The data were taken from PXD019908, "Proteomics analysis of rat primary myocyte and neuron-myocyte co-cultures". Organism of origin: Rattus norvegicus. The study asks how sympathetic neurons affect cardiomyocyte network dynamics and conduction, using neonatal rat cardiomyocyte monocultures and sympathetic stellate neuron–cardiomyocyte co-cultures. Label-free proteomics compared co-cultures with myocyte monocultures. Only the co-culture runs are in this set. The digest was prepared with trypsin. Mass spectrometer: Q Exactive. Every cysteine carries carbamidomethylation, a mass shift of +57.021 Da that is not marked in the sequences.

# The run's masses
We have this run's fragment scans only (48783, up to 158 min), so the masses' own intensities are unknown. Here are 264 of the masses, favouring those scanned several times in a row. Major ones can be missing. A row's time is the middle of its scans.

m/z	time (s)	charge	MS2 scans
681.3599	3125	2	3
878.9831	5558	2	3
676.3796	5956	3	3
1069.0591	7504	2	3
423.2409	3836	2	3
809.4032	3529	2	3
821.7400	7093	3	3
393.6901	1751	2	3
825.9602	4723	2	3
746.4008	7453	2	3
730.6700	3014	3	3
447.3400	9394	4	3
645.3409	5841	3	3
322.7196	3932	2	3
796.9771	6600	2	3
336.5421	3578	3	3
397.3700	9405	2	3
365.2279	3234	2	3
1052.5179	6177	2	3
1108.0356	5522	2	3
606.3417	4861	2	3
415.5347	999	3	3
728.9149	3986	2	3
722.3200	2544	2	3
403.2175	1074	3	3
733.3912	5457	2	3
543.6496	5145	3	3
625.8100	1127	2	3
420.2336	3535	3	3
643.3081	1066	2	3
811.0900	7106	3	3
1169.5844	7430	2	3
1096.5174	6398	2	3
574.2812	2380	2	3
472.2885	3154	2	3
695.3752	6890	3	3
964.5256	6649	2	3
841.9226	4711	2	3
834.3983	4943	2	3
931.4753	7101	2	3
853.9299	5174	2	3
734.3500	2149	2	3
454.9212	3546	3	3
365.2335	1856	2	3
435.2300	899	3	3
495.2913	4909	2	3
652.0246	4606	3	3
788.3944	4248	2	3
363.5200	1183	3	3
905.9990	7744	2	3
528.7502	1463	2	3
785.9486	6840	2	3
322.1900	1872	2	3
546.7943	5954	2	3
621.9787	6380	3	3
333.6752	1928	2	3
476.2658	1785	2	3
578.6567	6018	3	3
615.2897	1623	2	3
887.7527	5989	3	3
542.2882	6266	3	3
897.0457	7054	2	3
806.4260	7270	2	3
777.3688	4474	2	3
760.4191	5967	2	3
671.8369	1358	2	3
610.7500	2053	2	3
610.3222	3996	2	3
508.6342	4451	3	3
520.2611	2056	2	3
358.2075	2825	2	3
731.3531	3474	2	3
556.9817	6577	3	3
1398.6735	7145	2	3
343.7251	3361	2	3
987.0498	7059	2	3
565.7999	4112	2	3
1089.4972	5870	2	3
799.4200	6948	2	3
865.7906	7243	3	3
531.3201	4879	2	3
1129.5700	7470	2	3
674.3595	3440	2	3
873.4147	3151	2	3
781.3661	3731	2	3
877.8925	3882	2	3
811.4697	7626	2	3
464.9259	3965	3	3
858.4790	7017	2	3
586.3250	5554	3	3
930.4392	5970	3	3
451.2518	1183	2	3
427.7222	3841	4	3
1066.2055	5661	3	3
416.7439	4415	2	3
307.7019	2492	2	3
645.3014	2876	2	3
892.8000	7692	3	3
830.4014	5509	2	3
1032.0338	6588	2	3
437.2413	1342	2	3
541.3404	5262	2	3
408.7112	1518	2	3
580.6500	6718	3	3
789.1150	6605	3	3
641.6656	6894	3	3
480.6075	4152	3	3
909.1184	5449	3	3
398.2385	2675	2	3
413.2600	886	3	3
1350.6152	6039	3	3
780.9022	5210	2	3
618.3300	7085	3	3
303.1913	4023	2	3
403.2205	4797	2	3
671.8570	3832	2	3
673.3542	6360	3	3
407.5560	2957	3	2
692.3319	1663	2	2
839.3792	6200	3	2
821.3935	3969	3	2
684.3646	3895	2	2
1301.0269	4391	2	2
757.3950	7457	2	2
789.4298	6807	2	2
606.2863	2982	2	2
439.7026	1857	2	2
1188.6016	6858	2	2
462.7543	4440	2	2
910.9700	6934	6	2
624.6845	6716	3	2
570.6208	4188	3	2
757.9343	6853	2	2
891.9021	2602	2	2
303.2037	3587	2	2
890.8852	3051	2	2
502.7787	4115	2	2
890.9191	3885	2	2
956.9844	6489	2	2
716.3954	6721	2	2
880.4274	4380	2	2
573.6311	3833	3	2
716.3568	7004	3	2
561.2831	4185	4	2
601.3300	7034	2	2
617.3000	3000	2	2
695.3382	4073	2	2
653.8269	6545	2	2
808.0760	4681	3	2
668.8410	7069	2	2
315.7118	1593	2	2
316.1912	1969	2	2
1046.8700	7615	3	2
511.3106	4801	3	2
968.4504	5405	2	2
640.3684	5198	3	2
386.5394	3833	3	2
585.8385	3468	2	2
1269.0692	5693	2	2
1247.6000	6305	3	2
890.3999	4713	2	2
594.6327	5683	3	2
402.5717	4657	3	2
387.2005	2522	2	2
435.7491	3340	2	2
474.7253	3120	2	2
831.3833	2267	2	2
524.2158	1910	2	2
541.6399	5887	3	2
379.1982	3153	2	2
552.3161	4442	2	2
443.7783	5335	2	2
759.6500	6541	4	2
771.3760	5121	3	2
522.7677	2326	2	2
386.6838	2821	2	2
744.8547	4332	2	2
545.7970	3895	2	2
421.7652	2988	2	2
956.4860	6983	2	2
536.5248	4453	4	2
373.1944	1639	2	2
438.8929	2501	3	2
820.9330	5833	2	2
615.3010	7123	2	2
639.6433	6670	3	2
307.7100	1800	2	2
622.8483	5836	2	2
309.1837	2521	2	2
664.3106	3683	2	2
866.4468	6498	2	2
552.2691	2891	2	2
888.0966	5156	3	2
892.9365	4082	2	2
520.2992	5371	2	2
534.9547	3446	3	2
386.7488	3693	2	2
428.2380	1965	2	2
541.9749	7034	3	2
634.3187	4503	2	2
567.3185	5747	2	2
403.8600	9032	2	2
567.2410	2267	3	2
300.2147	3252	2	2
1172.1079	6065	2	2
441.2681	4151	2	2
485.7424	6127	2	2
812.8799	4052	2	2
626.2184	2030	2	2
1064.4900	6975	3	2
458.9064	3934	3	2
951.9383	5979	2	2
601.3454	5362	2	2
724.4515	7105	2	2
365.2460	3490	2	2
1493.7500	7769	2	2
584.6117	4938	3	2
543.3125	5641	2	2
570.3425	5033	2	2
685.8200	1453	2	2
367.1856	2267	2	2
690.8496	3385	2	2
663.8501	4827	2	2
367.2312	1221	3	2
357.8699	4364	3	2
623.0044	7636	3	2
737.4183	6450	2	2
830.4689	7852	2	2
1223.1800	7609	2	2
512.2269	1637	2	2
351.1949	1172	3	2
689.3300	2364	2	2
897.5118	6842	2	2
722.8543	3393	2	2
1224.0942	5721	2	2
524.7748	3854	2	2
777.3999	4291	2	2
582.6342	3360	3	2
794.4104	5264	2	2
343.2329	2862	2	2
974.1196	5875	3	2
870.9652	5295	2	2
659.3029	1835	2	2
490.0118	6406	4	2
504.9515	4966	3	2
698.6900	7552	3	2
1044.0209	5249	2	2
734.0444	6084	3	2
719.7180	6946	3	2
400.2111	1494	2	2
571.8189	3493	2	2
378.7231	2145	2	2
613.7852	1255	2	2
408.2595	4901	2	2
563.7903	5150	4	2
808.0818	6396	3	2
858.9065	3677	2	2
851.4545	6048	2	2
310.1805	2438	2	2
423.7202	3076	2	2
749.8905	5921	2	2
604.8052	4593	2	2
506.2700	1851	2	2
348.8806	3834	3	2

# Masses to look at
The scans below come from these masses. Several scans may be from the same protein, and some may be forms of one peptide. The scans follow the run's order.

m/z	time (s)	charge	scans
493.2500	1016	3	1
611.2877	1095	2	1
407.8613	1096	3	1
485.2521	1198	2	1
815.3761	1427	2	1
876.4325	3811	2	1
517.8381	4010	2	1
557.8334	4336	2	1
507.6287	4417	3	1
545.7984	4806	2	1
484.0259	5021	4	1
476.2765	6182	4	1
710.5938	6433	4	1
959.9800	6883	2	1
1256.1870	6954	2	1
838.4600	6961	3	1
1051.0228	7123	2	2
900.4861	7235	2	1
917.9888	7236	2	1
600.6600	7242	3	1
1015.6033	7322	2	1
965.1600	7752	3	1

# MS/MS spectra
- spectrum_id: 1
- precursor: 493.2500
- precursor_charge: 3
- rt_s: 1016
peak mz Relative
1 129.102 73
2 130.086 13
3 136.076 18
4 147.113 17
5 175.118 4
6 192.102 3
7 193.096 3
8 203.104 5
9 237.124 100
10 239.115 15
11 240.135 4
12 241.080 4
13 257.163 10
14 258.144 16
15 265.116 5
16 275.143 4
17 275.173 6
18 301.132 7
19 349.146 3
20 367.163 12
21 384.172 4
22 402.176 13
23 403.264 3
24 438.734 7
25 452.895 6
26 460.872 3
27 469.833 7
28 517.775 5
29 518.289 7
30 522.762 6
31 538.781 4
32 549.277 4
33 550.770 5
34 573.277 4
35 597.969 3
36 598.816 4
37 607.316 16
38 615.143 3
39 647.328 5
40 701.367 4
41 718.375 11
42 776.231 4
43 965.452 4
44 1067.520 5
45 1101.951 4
Suggested sequence: TYHTEKAEDKQK (very likely)
Source protein: Transmembrane 9 superfamily member 2 (Tm9sf2, Q66HG5)
Ion assignments:
237.124 a2
129.102 y1-H2O
136.076 Y immonium
147.113 y1
258.144 y2-NH3
607.316 y10++
239.115 internal HT
130.086 y1-NH3
402.176 b3
718.375 y6
518.289 y4
275.173 y2
265.116 b2
647.328 y5
538.781 y9++
384.172 b3-H2O
403.264 y3

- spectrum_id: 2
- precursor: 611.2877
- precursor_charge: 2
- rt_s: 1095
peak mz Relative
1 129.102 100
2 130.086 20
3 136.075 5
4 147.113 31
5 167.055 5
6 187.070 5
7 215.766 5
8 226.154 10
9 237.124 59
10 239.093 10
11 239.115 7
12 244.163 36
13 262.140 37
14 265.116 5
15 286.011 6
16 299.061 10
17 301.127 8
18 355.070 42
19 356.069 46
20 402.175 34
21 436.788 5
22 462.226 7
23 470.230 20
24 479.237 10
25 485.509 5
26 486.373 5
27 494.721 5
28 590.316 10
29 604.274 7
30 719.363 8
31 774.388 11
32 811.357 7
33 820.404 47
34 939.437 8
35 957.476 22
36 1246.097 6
Against scan 1, this peptide measures about 256.17 Da lighter. Shared peaks include scan 1's b2, b3 and y1. Moved by the same mass, divided by the ion's charge: scan 1's y10++ to 479.237 (y8++ here).
Suggested sequence: TYHTEKAEDK (near certain)
Source protein: Transmembrane 9 superfamily member 2 (Tm9sf2, Q66HG5)
Ion assignments:
129.102 y1-H2O
237.124 a2
820.404 y7
262.140 y2
402.175 b3
147.113 y1
957.476 y8
130.086 y1-NH3
470.230 y8-H2O++
479.237 y8++
590.316 y5
939.437 y8-H2O
719.363 y6
462.226 y4
239.115 internal HT
136.075 Y immonium
265.116 b2

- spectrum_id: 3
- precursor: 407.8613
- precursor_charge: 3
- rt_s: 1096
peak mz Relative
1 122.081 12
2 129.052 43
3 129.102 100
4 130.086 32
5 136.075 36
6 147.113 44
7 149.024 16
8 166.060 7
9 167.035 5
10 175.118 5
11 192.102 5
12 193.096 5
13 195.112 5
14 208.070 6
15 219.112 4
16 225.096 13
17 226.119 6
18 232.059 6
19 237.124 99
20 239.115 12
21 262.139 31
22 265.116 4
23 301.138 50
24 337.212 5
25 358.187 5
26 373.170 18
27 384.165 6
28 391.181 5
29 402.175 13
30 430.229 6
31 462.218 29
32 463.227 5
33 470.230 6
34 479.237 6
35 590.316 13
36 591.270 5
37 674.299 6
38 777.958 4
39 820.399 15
The same neutral mass as scan 2, at another charge and at about the same time. Shared peaks include that scan's b2, b3, y1, y2, y4, y5, y7 and y8++.
Suggested sequence: TYHTEKAEDK (near certain)
Source protein: Transmembrane 9 superfamily member 2 (Tm9sf2, Q66HG5)
Ion assignments:
129.102 y1-H2O
237.124 a2
147.113 y1
136.075 Y immonium
130.086 y1-NH3
262.139 y2
462.218 y4
373.170 y3-H2O
820.399 y7
590.316 y5
402.175 b3
239.115 internal HT
479.237 y8++
430.229 internal TEKA
470.230 y8-H2O++
384.165 b3-H2O
391.181 y3
265.116 b2

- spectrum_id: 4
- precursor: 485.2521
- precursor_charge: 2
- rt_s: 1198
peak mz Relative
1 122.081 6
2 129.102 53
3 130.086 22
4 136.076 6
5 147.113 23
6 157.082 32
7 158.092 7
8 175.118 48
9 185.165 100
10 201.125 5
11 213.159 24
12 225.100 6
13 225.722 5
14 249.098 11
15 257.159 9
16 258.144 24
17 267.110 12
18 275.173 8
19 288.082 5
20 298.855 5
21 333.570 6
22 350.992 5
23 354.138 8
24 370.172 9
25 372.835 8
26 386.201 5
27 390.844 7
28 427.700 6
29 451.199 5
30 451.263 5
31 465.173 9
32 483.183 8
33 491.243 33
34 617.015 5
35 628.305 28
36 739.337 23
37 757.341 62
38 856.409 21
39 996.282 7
Suggested sequence: LVEHSEQK (near certain)
Source protein: Dysferlin (Dysf, A0A0G2K7B6)
Ion assignments:
185.165 a2
757.341 y6
129.102 y1-H2O
491.243 y4
628.305 y5
213.159 b2
258.144 y2-NH3
739.337 y6-H2O
147.113 y1
130.086 y1-NH3
856.409 y7
267.110 internal EH
249.098 internal EH-H2O
370.172 y6-H2O++
257.159 y2-H2O
354.138 internal EHS
275.173 y2
483.183 internal EHSE
386.201 y3-H2O

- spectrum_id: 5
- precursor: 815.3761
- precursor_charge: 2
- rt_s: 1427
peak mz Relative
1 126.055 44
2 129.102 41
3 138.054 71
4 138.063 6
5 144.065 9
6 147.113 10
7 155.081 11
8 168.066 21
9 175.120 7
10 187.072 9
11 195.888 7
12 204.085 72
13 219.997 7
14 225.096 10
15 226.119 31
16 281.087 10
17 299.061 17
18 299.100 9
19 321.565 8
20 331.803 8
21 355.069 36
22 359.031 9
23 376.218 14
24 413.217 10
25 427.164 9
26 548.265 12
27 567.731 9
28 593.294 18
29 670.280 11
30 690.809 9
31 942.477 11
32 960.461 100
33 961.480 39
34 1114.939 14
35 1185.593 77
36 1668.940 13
Suggested sequence: no confident match

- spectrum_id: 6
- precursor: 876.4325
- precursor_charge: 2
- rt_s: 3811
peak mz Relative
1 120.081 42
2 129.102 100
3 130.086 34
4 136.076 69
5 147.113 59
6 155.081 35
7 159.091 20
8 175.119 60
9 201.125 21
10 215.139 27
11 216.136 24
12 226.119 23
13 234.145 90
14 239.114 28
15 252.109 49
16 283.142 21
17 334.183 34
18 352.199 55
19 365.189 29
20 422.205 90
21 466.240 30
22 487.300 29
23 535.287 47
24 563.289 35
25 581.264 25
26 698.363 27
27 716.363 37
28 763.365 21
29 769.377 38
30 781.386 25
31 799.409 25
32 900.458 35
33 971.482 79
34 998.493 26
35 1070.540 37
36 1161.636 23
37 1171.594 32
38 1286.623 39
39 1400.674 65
Suggested sequence: LTHNDTVATTYLGMSK (near certain)
Source protein: Dysferlin (Dysf, A0A0G2K7B6)
Ion assignments:
129.102 y1-H2O
234.145 y2
422.205 y4
971.482 y9
136.076 Y immonium
1400.674 y13
147.113 y1
352.199 b3
252.109 internal HN
535.287 y5
1286.623 y12
769.377 y14++
1070.540 y10
900.458 y8
130.086 y1-NH3
334.183 b3-H2O
1171.594 y11
466.240 b4
365.189 y3
239.114 internal TH
215.139 b2
698.363 y6
581.264 b5
799.409 y7
781.386 b7
216.136 y2-H2O
763.365 b7-H2O
201.125 internal TV

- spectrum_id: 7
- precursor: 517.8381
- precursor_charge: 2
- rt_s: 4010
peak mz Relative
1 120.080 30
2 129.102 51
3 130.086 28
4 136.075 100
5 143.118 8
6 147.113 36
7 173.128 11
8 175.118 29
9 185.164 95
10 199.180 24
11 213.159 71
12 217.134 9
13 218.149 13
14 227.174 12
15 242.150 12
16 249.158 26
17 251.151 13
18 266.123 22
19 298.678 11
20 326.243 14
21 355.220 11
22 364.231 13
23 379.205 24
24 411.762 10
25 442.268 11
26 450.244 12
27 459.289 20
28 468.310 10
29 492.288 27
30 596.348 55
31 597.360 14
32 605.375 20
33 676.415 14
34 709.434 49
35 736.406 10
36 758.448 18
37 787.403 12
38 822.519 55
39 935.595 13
Suggested sequence: VLLLHQLAK (near certain)
Source protein: Beta 3-glucosyltransferase (B3glct, A0ABK0LW29)
Ion assignments:
185.164 a2
213.159 b2
596.348 y5
822.519 y7
129.102 y1-H2O
709.434 y6
147.113 y1
130.086 y1-NH3
492.288 internal LLHQ
199.180 internal LL-CO
379.205 internal LHQ
266.123 internal HQ
459.289 y4
326.243 b3
218.149 y2
935.595 y8
251.151 internal LH
364.231 internal LLH
227.174 internal LL
450.244 internal HQLA
242.150 internal QL
442.268 y4-NH3
298.678 y5++
355.220 y6++
468.310 y8++
411.762 y7++

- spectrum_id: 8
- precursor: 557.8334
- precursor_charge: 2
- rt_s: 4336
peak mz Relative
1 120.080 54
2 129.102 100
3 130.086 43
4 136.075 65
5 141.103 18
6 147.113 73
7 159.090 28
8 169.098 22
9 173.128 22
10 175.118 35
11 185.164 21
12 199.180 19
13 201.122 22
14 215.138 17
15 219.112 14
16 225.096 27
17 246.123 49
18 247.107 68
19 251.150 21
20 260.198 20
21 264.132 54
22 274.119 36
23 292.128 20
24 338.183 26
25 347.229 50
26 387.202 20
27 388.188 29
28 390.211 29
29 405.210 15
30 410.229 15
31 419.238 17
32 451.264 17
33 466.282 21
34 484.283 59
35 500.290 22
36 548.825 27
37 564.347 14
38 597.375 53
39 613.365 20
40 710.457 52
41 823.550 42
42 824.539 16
Suggested sequence: QYLLLHSLK (near certain)
Source protein: Cullin-associated NEDD8-dissociated protein 1 (Cand1, P97536)
Ion assignments:
129.102 y1-H2O
147.113 y1
136.075 Y immonium
484.283 y4
264.132 a2
597.375 y5
710.457 y6
347.229 y3
130.086 y1-NH3
823.550 y7
274.119 b2-H2O
388.188 b3-NH3
225.096 internal HS
548.825 p-H2O++
338.183 internal LHS
173.128 internal SL-CO
500.290 b4-H2O
201.122 internal SL
251.150 internal LH
466.282 y4-H2O
613.365 b5-H2O
260.198 y2
387.202 b3-H2O
292.128 b2
419.238 b7-H2O++
451.264 internal LLHS
405.210 b3

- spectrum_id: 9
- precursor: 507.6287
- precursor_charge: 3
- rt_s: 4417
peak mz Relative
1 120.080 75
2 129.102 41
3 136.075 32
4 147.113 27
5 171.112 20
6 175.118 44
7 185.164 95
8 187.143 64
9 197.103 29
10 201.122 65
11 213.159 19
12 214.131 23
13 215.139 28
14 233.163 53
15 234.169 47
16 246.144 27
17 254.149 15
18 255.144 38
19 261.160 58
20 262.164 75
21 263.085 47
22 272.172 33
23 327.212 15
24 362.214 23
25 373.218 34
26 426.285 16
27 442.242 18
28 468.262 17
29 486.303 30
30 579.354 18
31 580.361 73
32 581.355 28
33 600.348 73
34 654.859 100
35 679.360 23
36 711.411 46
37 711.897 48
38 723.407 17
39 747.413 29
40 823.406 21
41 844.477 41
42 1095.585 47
Suggested sequence: VLGRPGPPFNITPR (near certain)
Source protein: Dysferlin (Dysf, A0A0G2K7B6)
Ion assignments:
654.859 y12++
185.164 a2
120.080 F immonium
600.348 y5
580.361 b6
187.143 internal IT-CO
1095.585 y10
711.411 y13++
175.118 y1
844.477 y7
255.144 y2-NH3
373.218 y3
272.172 y2
486.303 y4
747.413 y6
215.139 internal IT
214.131 internal GR
171.112 internal LG
213.159 b2
426.285 b4
327.212 internal LGR

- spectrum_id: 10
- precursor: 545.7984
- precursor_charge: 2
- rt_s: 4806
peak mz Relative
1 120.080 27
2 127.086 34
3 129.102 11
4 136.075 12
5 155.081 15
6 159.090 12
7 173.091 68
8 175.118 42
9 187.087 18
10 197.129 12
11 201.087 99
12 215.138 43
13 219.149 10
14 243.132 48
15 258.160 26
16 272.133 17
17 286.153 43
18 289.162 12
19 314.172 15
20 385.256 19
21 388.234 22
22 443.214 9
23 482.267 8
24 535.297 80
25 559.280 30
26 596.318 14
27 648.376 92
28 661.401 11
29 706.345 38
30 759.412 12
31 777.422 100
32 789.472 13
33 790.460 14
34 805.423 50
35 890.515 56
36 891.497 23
Suggested sequence: AEIELFVNR (near certain)
Source protein: Transmembrane 9 superfamily member 2 (Tm9sf2, Q66HG5)
Ion assignments:
777.422 y6
201.087 b2
648.376 y5
535.297 y4
173.091 a2
890.515 y7
243.132 internal EI
215.138 internal EI-CO
175.118 y1
120.080 F immonium
388.234 y3
272.133 y2-NH3
314.172 b3
759.412 y6-H2O
289.162 y2
443.214 b4

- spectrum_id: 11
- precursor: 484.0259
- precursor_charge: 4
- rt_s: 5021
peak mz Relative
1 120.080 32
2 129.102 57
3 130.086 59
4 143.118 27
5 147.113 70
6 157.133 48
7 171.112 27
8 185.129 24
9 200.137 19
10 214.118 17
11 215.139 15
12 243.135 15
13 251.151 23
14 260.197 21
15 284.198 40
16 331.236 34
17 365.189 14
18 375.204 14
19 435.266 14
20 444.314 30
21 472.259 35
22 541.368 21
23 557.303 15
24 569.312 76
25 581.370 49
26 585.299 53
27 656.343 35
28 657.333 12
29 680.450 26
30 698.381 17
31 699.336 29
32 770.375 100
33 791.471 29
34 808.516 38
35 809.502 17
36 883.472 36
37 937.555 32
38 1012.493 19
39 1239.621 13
Suggested sequence: IADRLEANLEQVHLALK (near certain)
Source protein: Dysferlin (Dysf, A0A0G2K7B6)
Ion assignments:
147.113 y1
130.086 y1-NH3
129.102 y1-H2O
581.370 y5
157.133 a2
808.516 y7
883.472 b8
331.236 y3
937.555 y8
444.314 y4
791.471 y7-NH3
680.450 y6
185.129 b2
251.151 internal HL
260.197 y2
698.381 b6
243.135 internal LE
215.139 internal LE-CO

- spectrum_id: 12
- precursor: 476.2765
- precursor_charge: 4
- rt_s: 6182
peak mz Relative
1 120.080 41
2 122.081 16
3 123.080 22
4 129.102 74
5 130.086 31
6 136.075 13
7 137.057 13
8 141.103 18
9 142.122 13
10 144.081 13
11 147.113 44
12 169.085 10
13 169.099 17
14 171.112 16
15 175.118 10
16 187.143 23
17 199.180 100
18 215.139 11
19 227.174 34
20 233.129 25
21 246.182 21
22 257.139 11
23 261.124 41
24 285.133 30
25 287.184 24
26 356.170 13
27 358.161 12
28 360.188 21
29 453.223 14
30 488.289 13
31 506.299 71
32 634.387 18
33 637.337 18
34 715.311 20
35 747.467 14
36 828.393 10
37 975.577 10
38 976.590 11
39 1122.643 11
Suggested sequence: LLTPAFHFDILKPYVK (near certain)
Source protein: Cytochrome P450 4F5 (Cyp4f5, P51870)
Ion assignments:
199.180 a2
129.102 y1-H2O
506.299 y4
147.113 y1
120.080 F immonium
227.174 b2
130.086 y1-NH3
285.133 internal FH
187.143 internal LT-CO
246.182 y2
360.188 internal PYV
715.311 internal PAFHFD
634.387 y5
747.467 y6
453.223 internal PAFH
356.170 internal AFH
136.075 Y immonium
488.289 y8++
215.139 internal LT
257.139 internal FH-CO
1122.643 y9
975.577 y8

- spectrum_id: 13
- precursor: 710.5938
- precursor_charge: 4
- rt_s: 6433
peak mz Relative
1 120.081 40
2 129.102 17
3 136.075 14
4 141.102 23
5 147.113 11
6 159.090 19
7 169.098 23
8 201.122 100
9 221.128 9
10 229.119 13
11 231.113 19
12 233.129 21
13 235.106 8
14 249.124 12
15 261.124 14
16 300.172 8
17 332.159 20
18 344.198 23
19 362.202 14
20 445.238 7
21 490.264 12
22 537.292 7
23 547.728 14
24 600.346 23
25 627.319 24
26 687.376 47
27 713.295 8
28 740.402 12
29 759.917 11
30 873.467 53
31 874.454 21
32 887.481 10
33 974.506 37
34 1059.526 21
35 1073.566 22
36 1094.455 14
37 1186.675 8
Suggested sequence: DLPAMDKDSFSDPYAIVSFLHQSQK (very likely)
Source protein: Dysferlin (Dysf, A0A0G2K7B6)
Ion assignments:
201.122 a2
120.081 F immonium
974.506 y8
627.319 y5
344.198 y3-H2O
169.098 internal PA
141.102 internal PA-CO
1073.566 y9
233.129 internal PY-CO
332.159 internal PYA
129.102 y1-H2O
136.075 Y immonium
261.124 internal PY
362.202 y3
229.119 b2
490.264 y4
740.402 y6
147.113 y1
887.481 y7
235.106 internal SF
1186.675 y10
537.292 y9++

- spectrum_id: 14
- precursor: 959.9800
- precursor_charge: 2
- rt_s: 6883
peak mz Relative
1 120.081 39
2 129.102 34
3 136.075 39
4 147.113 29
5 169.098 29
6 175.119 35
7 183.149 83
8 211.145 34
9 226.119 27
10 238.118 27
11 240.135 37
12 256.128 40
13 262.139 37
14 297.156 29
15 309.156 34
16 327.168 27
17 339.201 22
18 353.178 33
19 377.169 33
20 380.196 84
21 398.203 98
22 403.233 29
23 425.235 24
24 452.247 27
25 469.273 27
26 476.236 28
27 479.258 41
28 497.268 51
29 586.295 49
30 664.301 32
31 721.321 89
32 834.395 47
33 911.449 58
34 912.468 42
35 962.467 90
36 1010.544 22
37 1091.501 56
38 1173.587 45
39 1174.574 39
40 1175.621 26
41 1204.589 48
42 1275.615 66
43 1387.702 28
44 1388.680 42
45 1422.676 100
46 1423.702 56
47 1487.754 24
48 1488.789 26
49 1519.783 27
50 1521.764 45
Suggested sequence: TGPAAVFALEGALGGMVDDK (near certain)
Source protein: Dysferlin (Dysf, A0A0G2K7B6)
Ion assignments:
1422.676 y14
398.203 b5
962.467 y10
721.321 y7
380.196 b5-H2O
1275.615 y13
1091.501 y11
497.268 b6
1204.589 y12
834.395 y8
1521.764 y15
479.258 b6-H2O
256.128 b3
120.081 F immonium
240.135 internal PAA
262.139 y2
309.156 b4-H2O
129.102 y1-H2O
377.169 y3
664.301 y6
169.098 internal PA
297.156 internal GPAA
147.113 y1
476.236 y4
469.273 a6
238.118 b3-H2O
226.119 internal GPA
327.168 b4
339.201 internal PAAV

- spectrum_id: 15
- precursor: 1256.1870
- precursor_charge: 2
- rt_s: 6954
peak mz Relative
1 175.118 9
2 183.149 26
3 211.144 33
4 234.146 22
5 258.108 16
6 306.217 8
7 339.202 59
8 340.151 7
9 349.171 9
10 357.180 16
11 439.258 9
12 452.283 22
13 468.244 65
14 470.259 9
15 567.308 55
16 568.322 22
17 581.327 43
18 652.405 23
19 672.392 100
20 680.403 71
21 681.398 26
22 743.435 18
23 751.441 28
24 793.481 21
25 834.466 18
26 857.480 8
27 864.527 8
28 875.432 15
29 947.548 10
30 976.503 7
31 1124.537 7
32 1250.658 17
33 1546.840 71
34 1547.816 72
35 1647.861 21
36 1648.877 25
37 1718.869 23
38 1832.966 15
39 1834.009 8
Suggested sequence: IPLQEVLATPSLSASFNAPLLDSK (near certain)
Source protein: Dysferlin (Dysf, A0A0G2K7B6)
Ion assignments:
672.392 y6
1546.840 y15
680.403 b6
468.244 internal PLQE
339.202 internal PLQ
581.327 b5
211.144 b2
183.149 a2
1648.877 y16 isotope
652.405 a6
1718.869 y17
452.283 b4
234.146 y2
793.481 b7
1647.861 y16
743.435 y7
357.180 internal QEV
258.108 internal QE
947.548 b9-H2O
439.258 internal PLLD
349.171 y3
470.259 internal LQEV
306.217 b3-H2O
864.527 b8
857.480 y8

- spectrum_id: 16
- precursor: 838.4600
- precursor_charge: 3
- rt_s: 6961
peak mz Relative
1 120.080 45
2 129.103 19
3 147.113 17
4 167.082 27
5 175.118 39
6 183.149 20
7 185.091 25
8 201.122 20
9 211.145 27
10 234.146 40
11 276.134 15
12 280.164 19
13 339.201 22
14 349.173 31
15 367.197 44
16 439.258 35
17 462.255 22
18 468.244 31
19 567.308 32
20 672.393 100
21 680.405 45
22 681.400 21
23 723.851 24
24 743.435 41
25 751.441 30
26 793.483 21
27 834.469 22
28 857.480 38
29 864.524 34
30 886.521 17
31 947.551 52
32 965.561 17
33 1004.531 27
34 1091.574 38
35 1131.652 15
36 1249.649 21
Suggested sequence: IPLQEVLATPSLSASFNAPLLDSK via the M+2 peak (near certain)
Source protein: Dysferlin (Dysf, A0A0G2K7B6)
Ion assignments:
672.393 y6
947.551 b9-H2O
120.080 F immonium
680.405 b6
743.435 y7
234.146 y2
1091.574 y10
857.480 y8
439.258 internal PLLD
864.524 b8
349.173 y3
468.244 internal PLQE
1004.531 y9
167.082 internal PS-H2O
211.145 b2
185.091 internal PS
339.201 internal PLQ
462.255 y4
793.483 b7
1249.649 y12
183.149 a2
201.122 internal SL
129.103 y1-H2O
147.113 y1
965.561 b9
1131.652 b11-H2O

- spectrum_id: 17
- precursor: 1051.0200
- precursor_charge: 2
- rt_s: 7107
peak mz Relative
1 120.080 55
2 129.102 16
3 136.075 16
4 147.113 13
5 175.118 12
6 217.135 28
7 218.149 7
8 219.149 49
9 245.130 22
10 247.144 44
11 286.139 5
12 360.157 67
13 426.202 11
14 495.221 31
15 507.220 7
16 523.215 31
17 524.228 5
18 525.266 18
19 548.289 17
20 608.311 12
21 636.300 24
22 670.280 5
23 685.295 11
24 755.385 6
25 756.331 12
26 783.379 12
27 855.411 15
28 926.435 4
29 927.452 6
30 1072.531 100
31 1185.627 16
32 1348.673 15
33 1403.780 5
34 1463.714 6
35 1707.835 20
Suggested sequence: FVFPFDYLPAEQVCAVAK (near certain)
Source protein: Dysferlin (Dysf, A0A0G2K7B6)
Ion assignments:
1072.531 y10
360.157 internal PFD
120.080 F immonium
219.149 a2
247.144 b2
523.215 internal PFDY
636.300 internal PFDYL
1707.835 y15
525.266 internal PAEQV
548.289 y5
129.102 y1-H2O
136.075 Y immonium
1185.627 y11
1348.673 y12
147.113 y1
685.295 internal PAEQVC
218.149 y2
507.220 internal FPFD
1463.714 y13

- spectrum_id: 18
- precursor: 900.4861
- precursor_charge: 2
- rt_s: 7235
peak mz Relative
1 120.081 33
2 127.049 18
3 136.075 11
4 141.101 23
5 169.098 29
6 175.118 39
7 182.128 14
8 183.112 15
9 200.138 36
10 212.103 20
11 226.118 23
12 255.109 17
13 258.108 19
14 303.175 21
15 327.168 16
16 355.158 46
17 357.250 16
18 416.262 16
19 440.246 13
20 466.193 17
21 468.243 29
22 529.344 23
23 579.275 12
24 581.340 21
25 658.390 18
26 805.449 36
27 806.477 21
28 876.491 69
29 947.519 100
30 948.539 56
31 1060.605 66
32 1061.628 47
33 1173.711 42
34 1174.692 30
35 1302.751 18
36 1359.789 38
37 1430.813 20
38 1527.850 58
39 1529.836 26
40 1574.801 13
Suggested sequence: GSQPAGELLAAFELIQR (near certain)
Source protein: Dysferlin (Dysf, A0A0G2K7B6)
Ion assignments:
947.519 y8
876.491 y7
1060.605 y9
1527.850 y14
355.158 internal PAGE
1173.711 y10
175.118 y1
1359.789 y12
805.449 y6
120.081 F immonium
468.243 internal PAGEL
169.098 internal PA
141.101 internal PA-CO
226.118 internal QP
529.344 y4
303.175 y2
1430.813 y13
258.108 internal AGE
127.049 b2-H2O
658.390 y5
1302.751 y11
255.109 b3-H2O
416.262 y3

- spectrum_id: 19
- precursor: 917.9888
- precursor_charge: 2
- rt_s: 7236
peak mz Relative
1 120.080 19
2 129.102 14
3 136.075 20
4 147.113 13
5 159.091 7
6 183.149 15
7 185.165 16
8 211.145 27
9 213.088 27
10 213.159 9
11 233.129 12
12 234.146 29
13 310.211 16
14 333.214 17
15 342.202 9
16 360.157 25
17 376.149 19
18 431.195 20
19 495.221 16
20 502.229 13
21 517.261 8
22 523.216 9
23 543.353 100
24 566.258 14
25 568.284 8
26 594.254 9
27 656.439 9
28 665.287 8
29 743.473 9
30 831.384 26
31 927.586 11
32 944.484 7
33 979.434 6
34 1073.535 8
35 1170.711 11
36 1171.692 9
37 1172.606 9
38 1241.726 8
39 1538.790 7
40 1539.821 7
Suggested sequence: YPDFAAGWALSIPLVSK (near certain)
Source protein: Beta 3-glucosyltransferase (B3glct, A0ABK0LW29)
Ion assignments:
543.353 y5
234.146 y2
213.088 internal PD
211.145 internal IP
360.157 internal PDF
136.075 Y immonium
431.195 internal PDFA
376.149 b3
120.080 F immonium
333.214 y3
185.165 internal LV-CO
310.211 internal PLV
495.221 a4
183.149 internal IP-CO
566.258 a5
129.102 y1-H2O
502.229 internal PDFAA
147.113 y1
233.129 a2
1170.711 y11
927.586 y9
594.254 b5
656.439 y6
743.473 y7
213.159 internal LV
523.216 b4
665.287 b6
1241.726 y12
159.091 W immonium
979.434 b9

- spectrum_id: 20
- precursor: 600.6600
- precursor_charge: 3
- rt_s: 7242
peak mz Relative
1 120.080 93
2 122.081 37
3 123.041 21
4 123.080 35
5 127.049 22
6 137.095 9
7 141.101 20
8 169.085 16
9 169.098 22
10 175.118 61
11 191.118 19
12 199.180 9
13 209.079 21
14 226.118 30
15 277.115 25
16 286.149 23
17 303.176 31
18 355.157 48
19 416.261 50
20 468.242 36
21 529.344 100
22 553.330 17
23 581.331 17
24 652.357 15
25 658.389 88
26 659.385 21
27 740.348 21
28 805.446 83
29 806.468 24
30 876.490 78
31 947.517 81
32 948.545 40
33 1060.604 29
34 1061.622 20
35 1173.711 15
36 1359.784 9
Same neutral mass as scan 18, in a different charge state and at about the same time. Shared peaks include that scan's y4, y5, y6, y7, y8, y9, y10 and y12.
Suggested sequence: GSQPAGELLAAFELIQR (near certain)
Source protein: Dysferlin (Dysf, A0A0G2K7B6)
Ion assignments:
529.344 y4
120.080 F immonium
658.389 y5
805.446 y6
947.517 y8
876.490 y7
175.118 y1
416.261 y3
355.157 internal PAGE
468.242 internal PAGEL
303.176 y2
226.118 internal QP
1060.604 y9
277.115 internal FE
286.149 y2-NH3
169.098 internal PA
127.049 b2-H2O
740.348 b8
141.101 internal PA-CO
581.331 internal PAGELL
1173.711 y10
1359.784 y12

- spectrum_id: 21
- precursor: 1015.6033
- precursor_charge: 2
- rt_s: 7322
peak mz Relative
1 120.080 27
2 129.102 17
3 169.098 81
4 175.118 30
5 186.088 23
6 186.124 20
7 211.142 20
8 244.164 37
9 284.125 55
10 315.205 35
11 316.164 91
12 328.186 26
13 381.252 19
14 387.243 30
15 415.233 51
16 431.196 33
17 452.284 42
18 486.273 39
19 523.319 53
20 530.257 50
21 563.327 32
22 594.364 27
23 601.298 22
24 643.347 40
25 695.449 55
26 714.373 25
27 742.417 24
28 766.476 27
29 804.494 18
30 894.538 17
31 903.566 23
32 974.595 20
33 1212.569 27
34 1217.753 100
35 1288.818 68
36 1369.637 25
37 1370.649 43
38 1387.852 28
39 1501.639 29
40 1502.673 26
Suggested sequence: LVDPAFVAPLLQAPALVAPK (very likely)
Source protein: Cytochrome P450 4F5 (Cyp4f5, P51870)
Ion assignments:
1217.753 y12
316.164 internal PAF
1288.818 y13
695.449 y7
284.125 internal DPA
523.319 internal PLLQA
415.233 internal PAFV
452.284 internal PLLQ
643.347 b6
486.273 internal PAFVA
244.164 y2
315.205 y3
1387.852 y14
120.080 F immonium
766.476 y8
328.186 b3
742.417 b7
894.538 y9
129.102 y1-H2O

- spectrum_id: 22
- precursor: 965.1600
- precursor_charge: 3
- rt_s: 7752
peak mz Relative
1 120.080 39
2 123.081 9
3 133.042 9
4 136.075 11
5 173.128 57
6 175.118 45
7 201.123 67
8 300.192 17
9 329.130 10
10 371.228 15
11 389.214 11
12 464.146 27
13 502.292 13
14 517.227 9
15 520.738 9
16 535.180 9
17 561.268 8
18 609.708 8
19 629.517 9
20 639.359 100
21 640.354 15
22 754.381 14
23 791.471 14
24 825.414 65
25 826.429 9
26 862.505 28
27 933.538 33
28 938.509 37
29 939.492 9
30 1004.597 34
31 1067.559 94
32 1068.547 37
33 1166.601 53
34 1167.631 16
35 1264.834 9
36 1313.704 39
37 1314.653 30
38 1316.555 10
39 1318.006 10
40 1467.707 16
Suggested sequence: TVVALGHLAAACSTDLFVELADHLVDR (near certain)
Source protein: Cullin-associated NEDD8-dissociated protein 2 (Cand2, Q9R0L4)
Ion assignments:
639.359 y5
1067.559 y9
201.123 b2
825.414 y7
173.128 a2
1166.601 y10
175.118 y1
1313.704 y11
120.080 F immonium
938.509 y8
1004.597 b11
933.538 b10
862.505 b9
464.146 internal CSTD
300.192 b3
1467.707 b15
371.228 b4
754.381 y6
791.471 b8
502.292 y4
389.214 y3
133.042 C(cam) immonium

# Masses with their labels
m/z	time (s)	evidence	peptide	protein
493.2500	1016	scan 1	TYHTEKAEDKQK	Tm9sf2
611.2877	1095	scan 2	TYHTEKAEDK	Tm9sf2
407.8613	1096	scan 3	TYHTEKAEDK	Tm9sf2
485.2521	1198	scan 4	LVEHSEQK	Dysf
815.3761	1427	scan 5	unassigned	-
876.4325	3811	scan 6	LTHNDTVATTYLGMSK	Dysf
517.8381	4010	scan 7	VLLLHQLAK	B3glct
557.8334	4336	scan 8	QYLLLHSLK	Cand1
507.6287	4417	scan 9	VLGRPGPPFNITPR	Dysf
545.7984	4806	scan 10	AEIELFVNR	Tm9sf2
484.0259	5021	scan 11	IADRLEANLEQVHLALK	Dysf
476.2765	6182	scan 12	LLTPAFHFDILKPYVK	Cyp4f5
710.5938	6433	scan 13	DLPAMDKDSFSDPYAIVSFLHQSQK	Dysf
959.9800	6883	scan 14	TGPAAVFALEGALGGMVDDK	Dysf
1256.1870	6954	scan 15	IPLQEVLATPSLSASFNAPLLDSK	Dysf
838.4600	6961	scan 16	IPLQEVLATPSLSASFNAPLLDSK via the M+2 peak	Dysf
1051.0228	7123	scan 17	FVFPFDYLPAEQVCAVAK	Dysf
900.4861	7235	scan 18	GSQPAGELLAAFELIQR	Dysf
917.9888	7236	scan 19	YPDFAAGWALSIPLVSK	B3glct
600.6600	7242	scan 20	GSQPAGELLAAFELIQR	Dysf
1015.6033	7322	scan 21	LVDPAFVAPLLQAPALVAPK	Cyp4f5
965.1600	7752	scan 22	TVVALGHLAAACSTDLFVELADHLVDR	Cand2

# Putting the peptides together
- Scans 1, 2, 3 and 10: 3 peptides of Transmembrane 9 superfamily member 2 (Tm9sf2, Q66HG5). These scans cover residues 58-66 and 127-138 of its 663 residues.
- Scans 4, 6, 9, 11, 13, 14, 15, 16, 17, 18 and 20: 9 peptides of Dysferlin (Dysf, A0A0G2K7B6). These scans cover residues 87-110, 503-518, 597-604, 714-730, 1137-1156, 1196-1220, 1296-1312, 1847-1860 and 1925-1942 of its 2134 residues.
- Scans 7 and 19: 2 peptides of Beta 3-glucosyltransferase (B3glct, A0ABK0LW29). These scans cover residues 170-178 and 258-274 of its 573 residues.
- Scans 12 and 21: 2 peptides of Cytochrome P450 4F5 (Cyp4f5, P51870). These scans cover residues 101-120 and 150-165 of its 526 residues.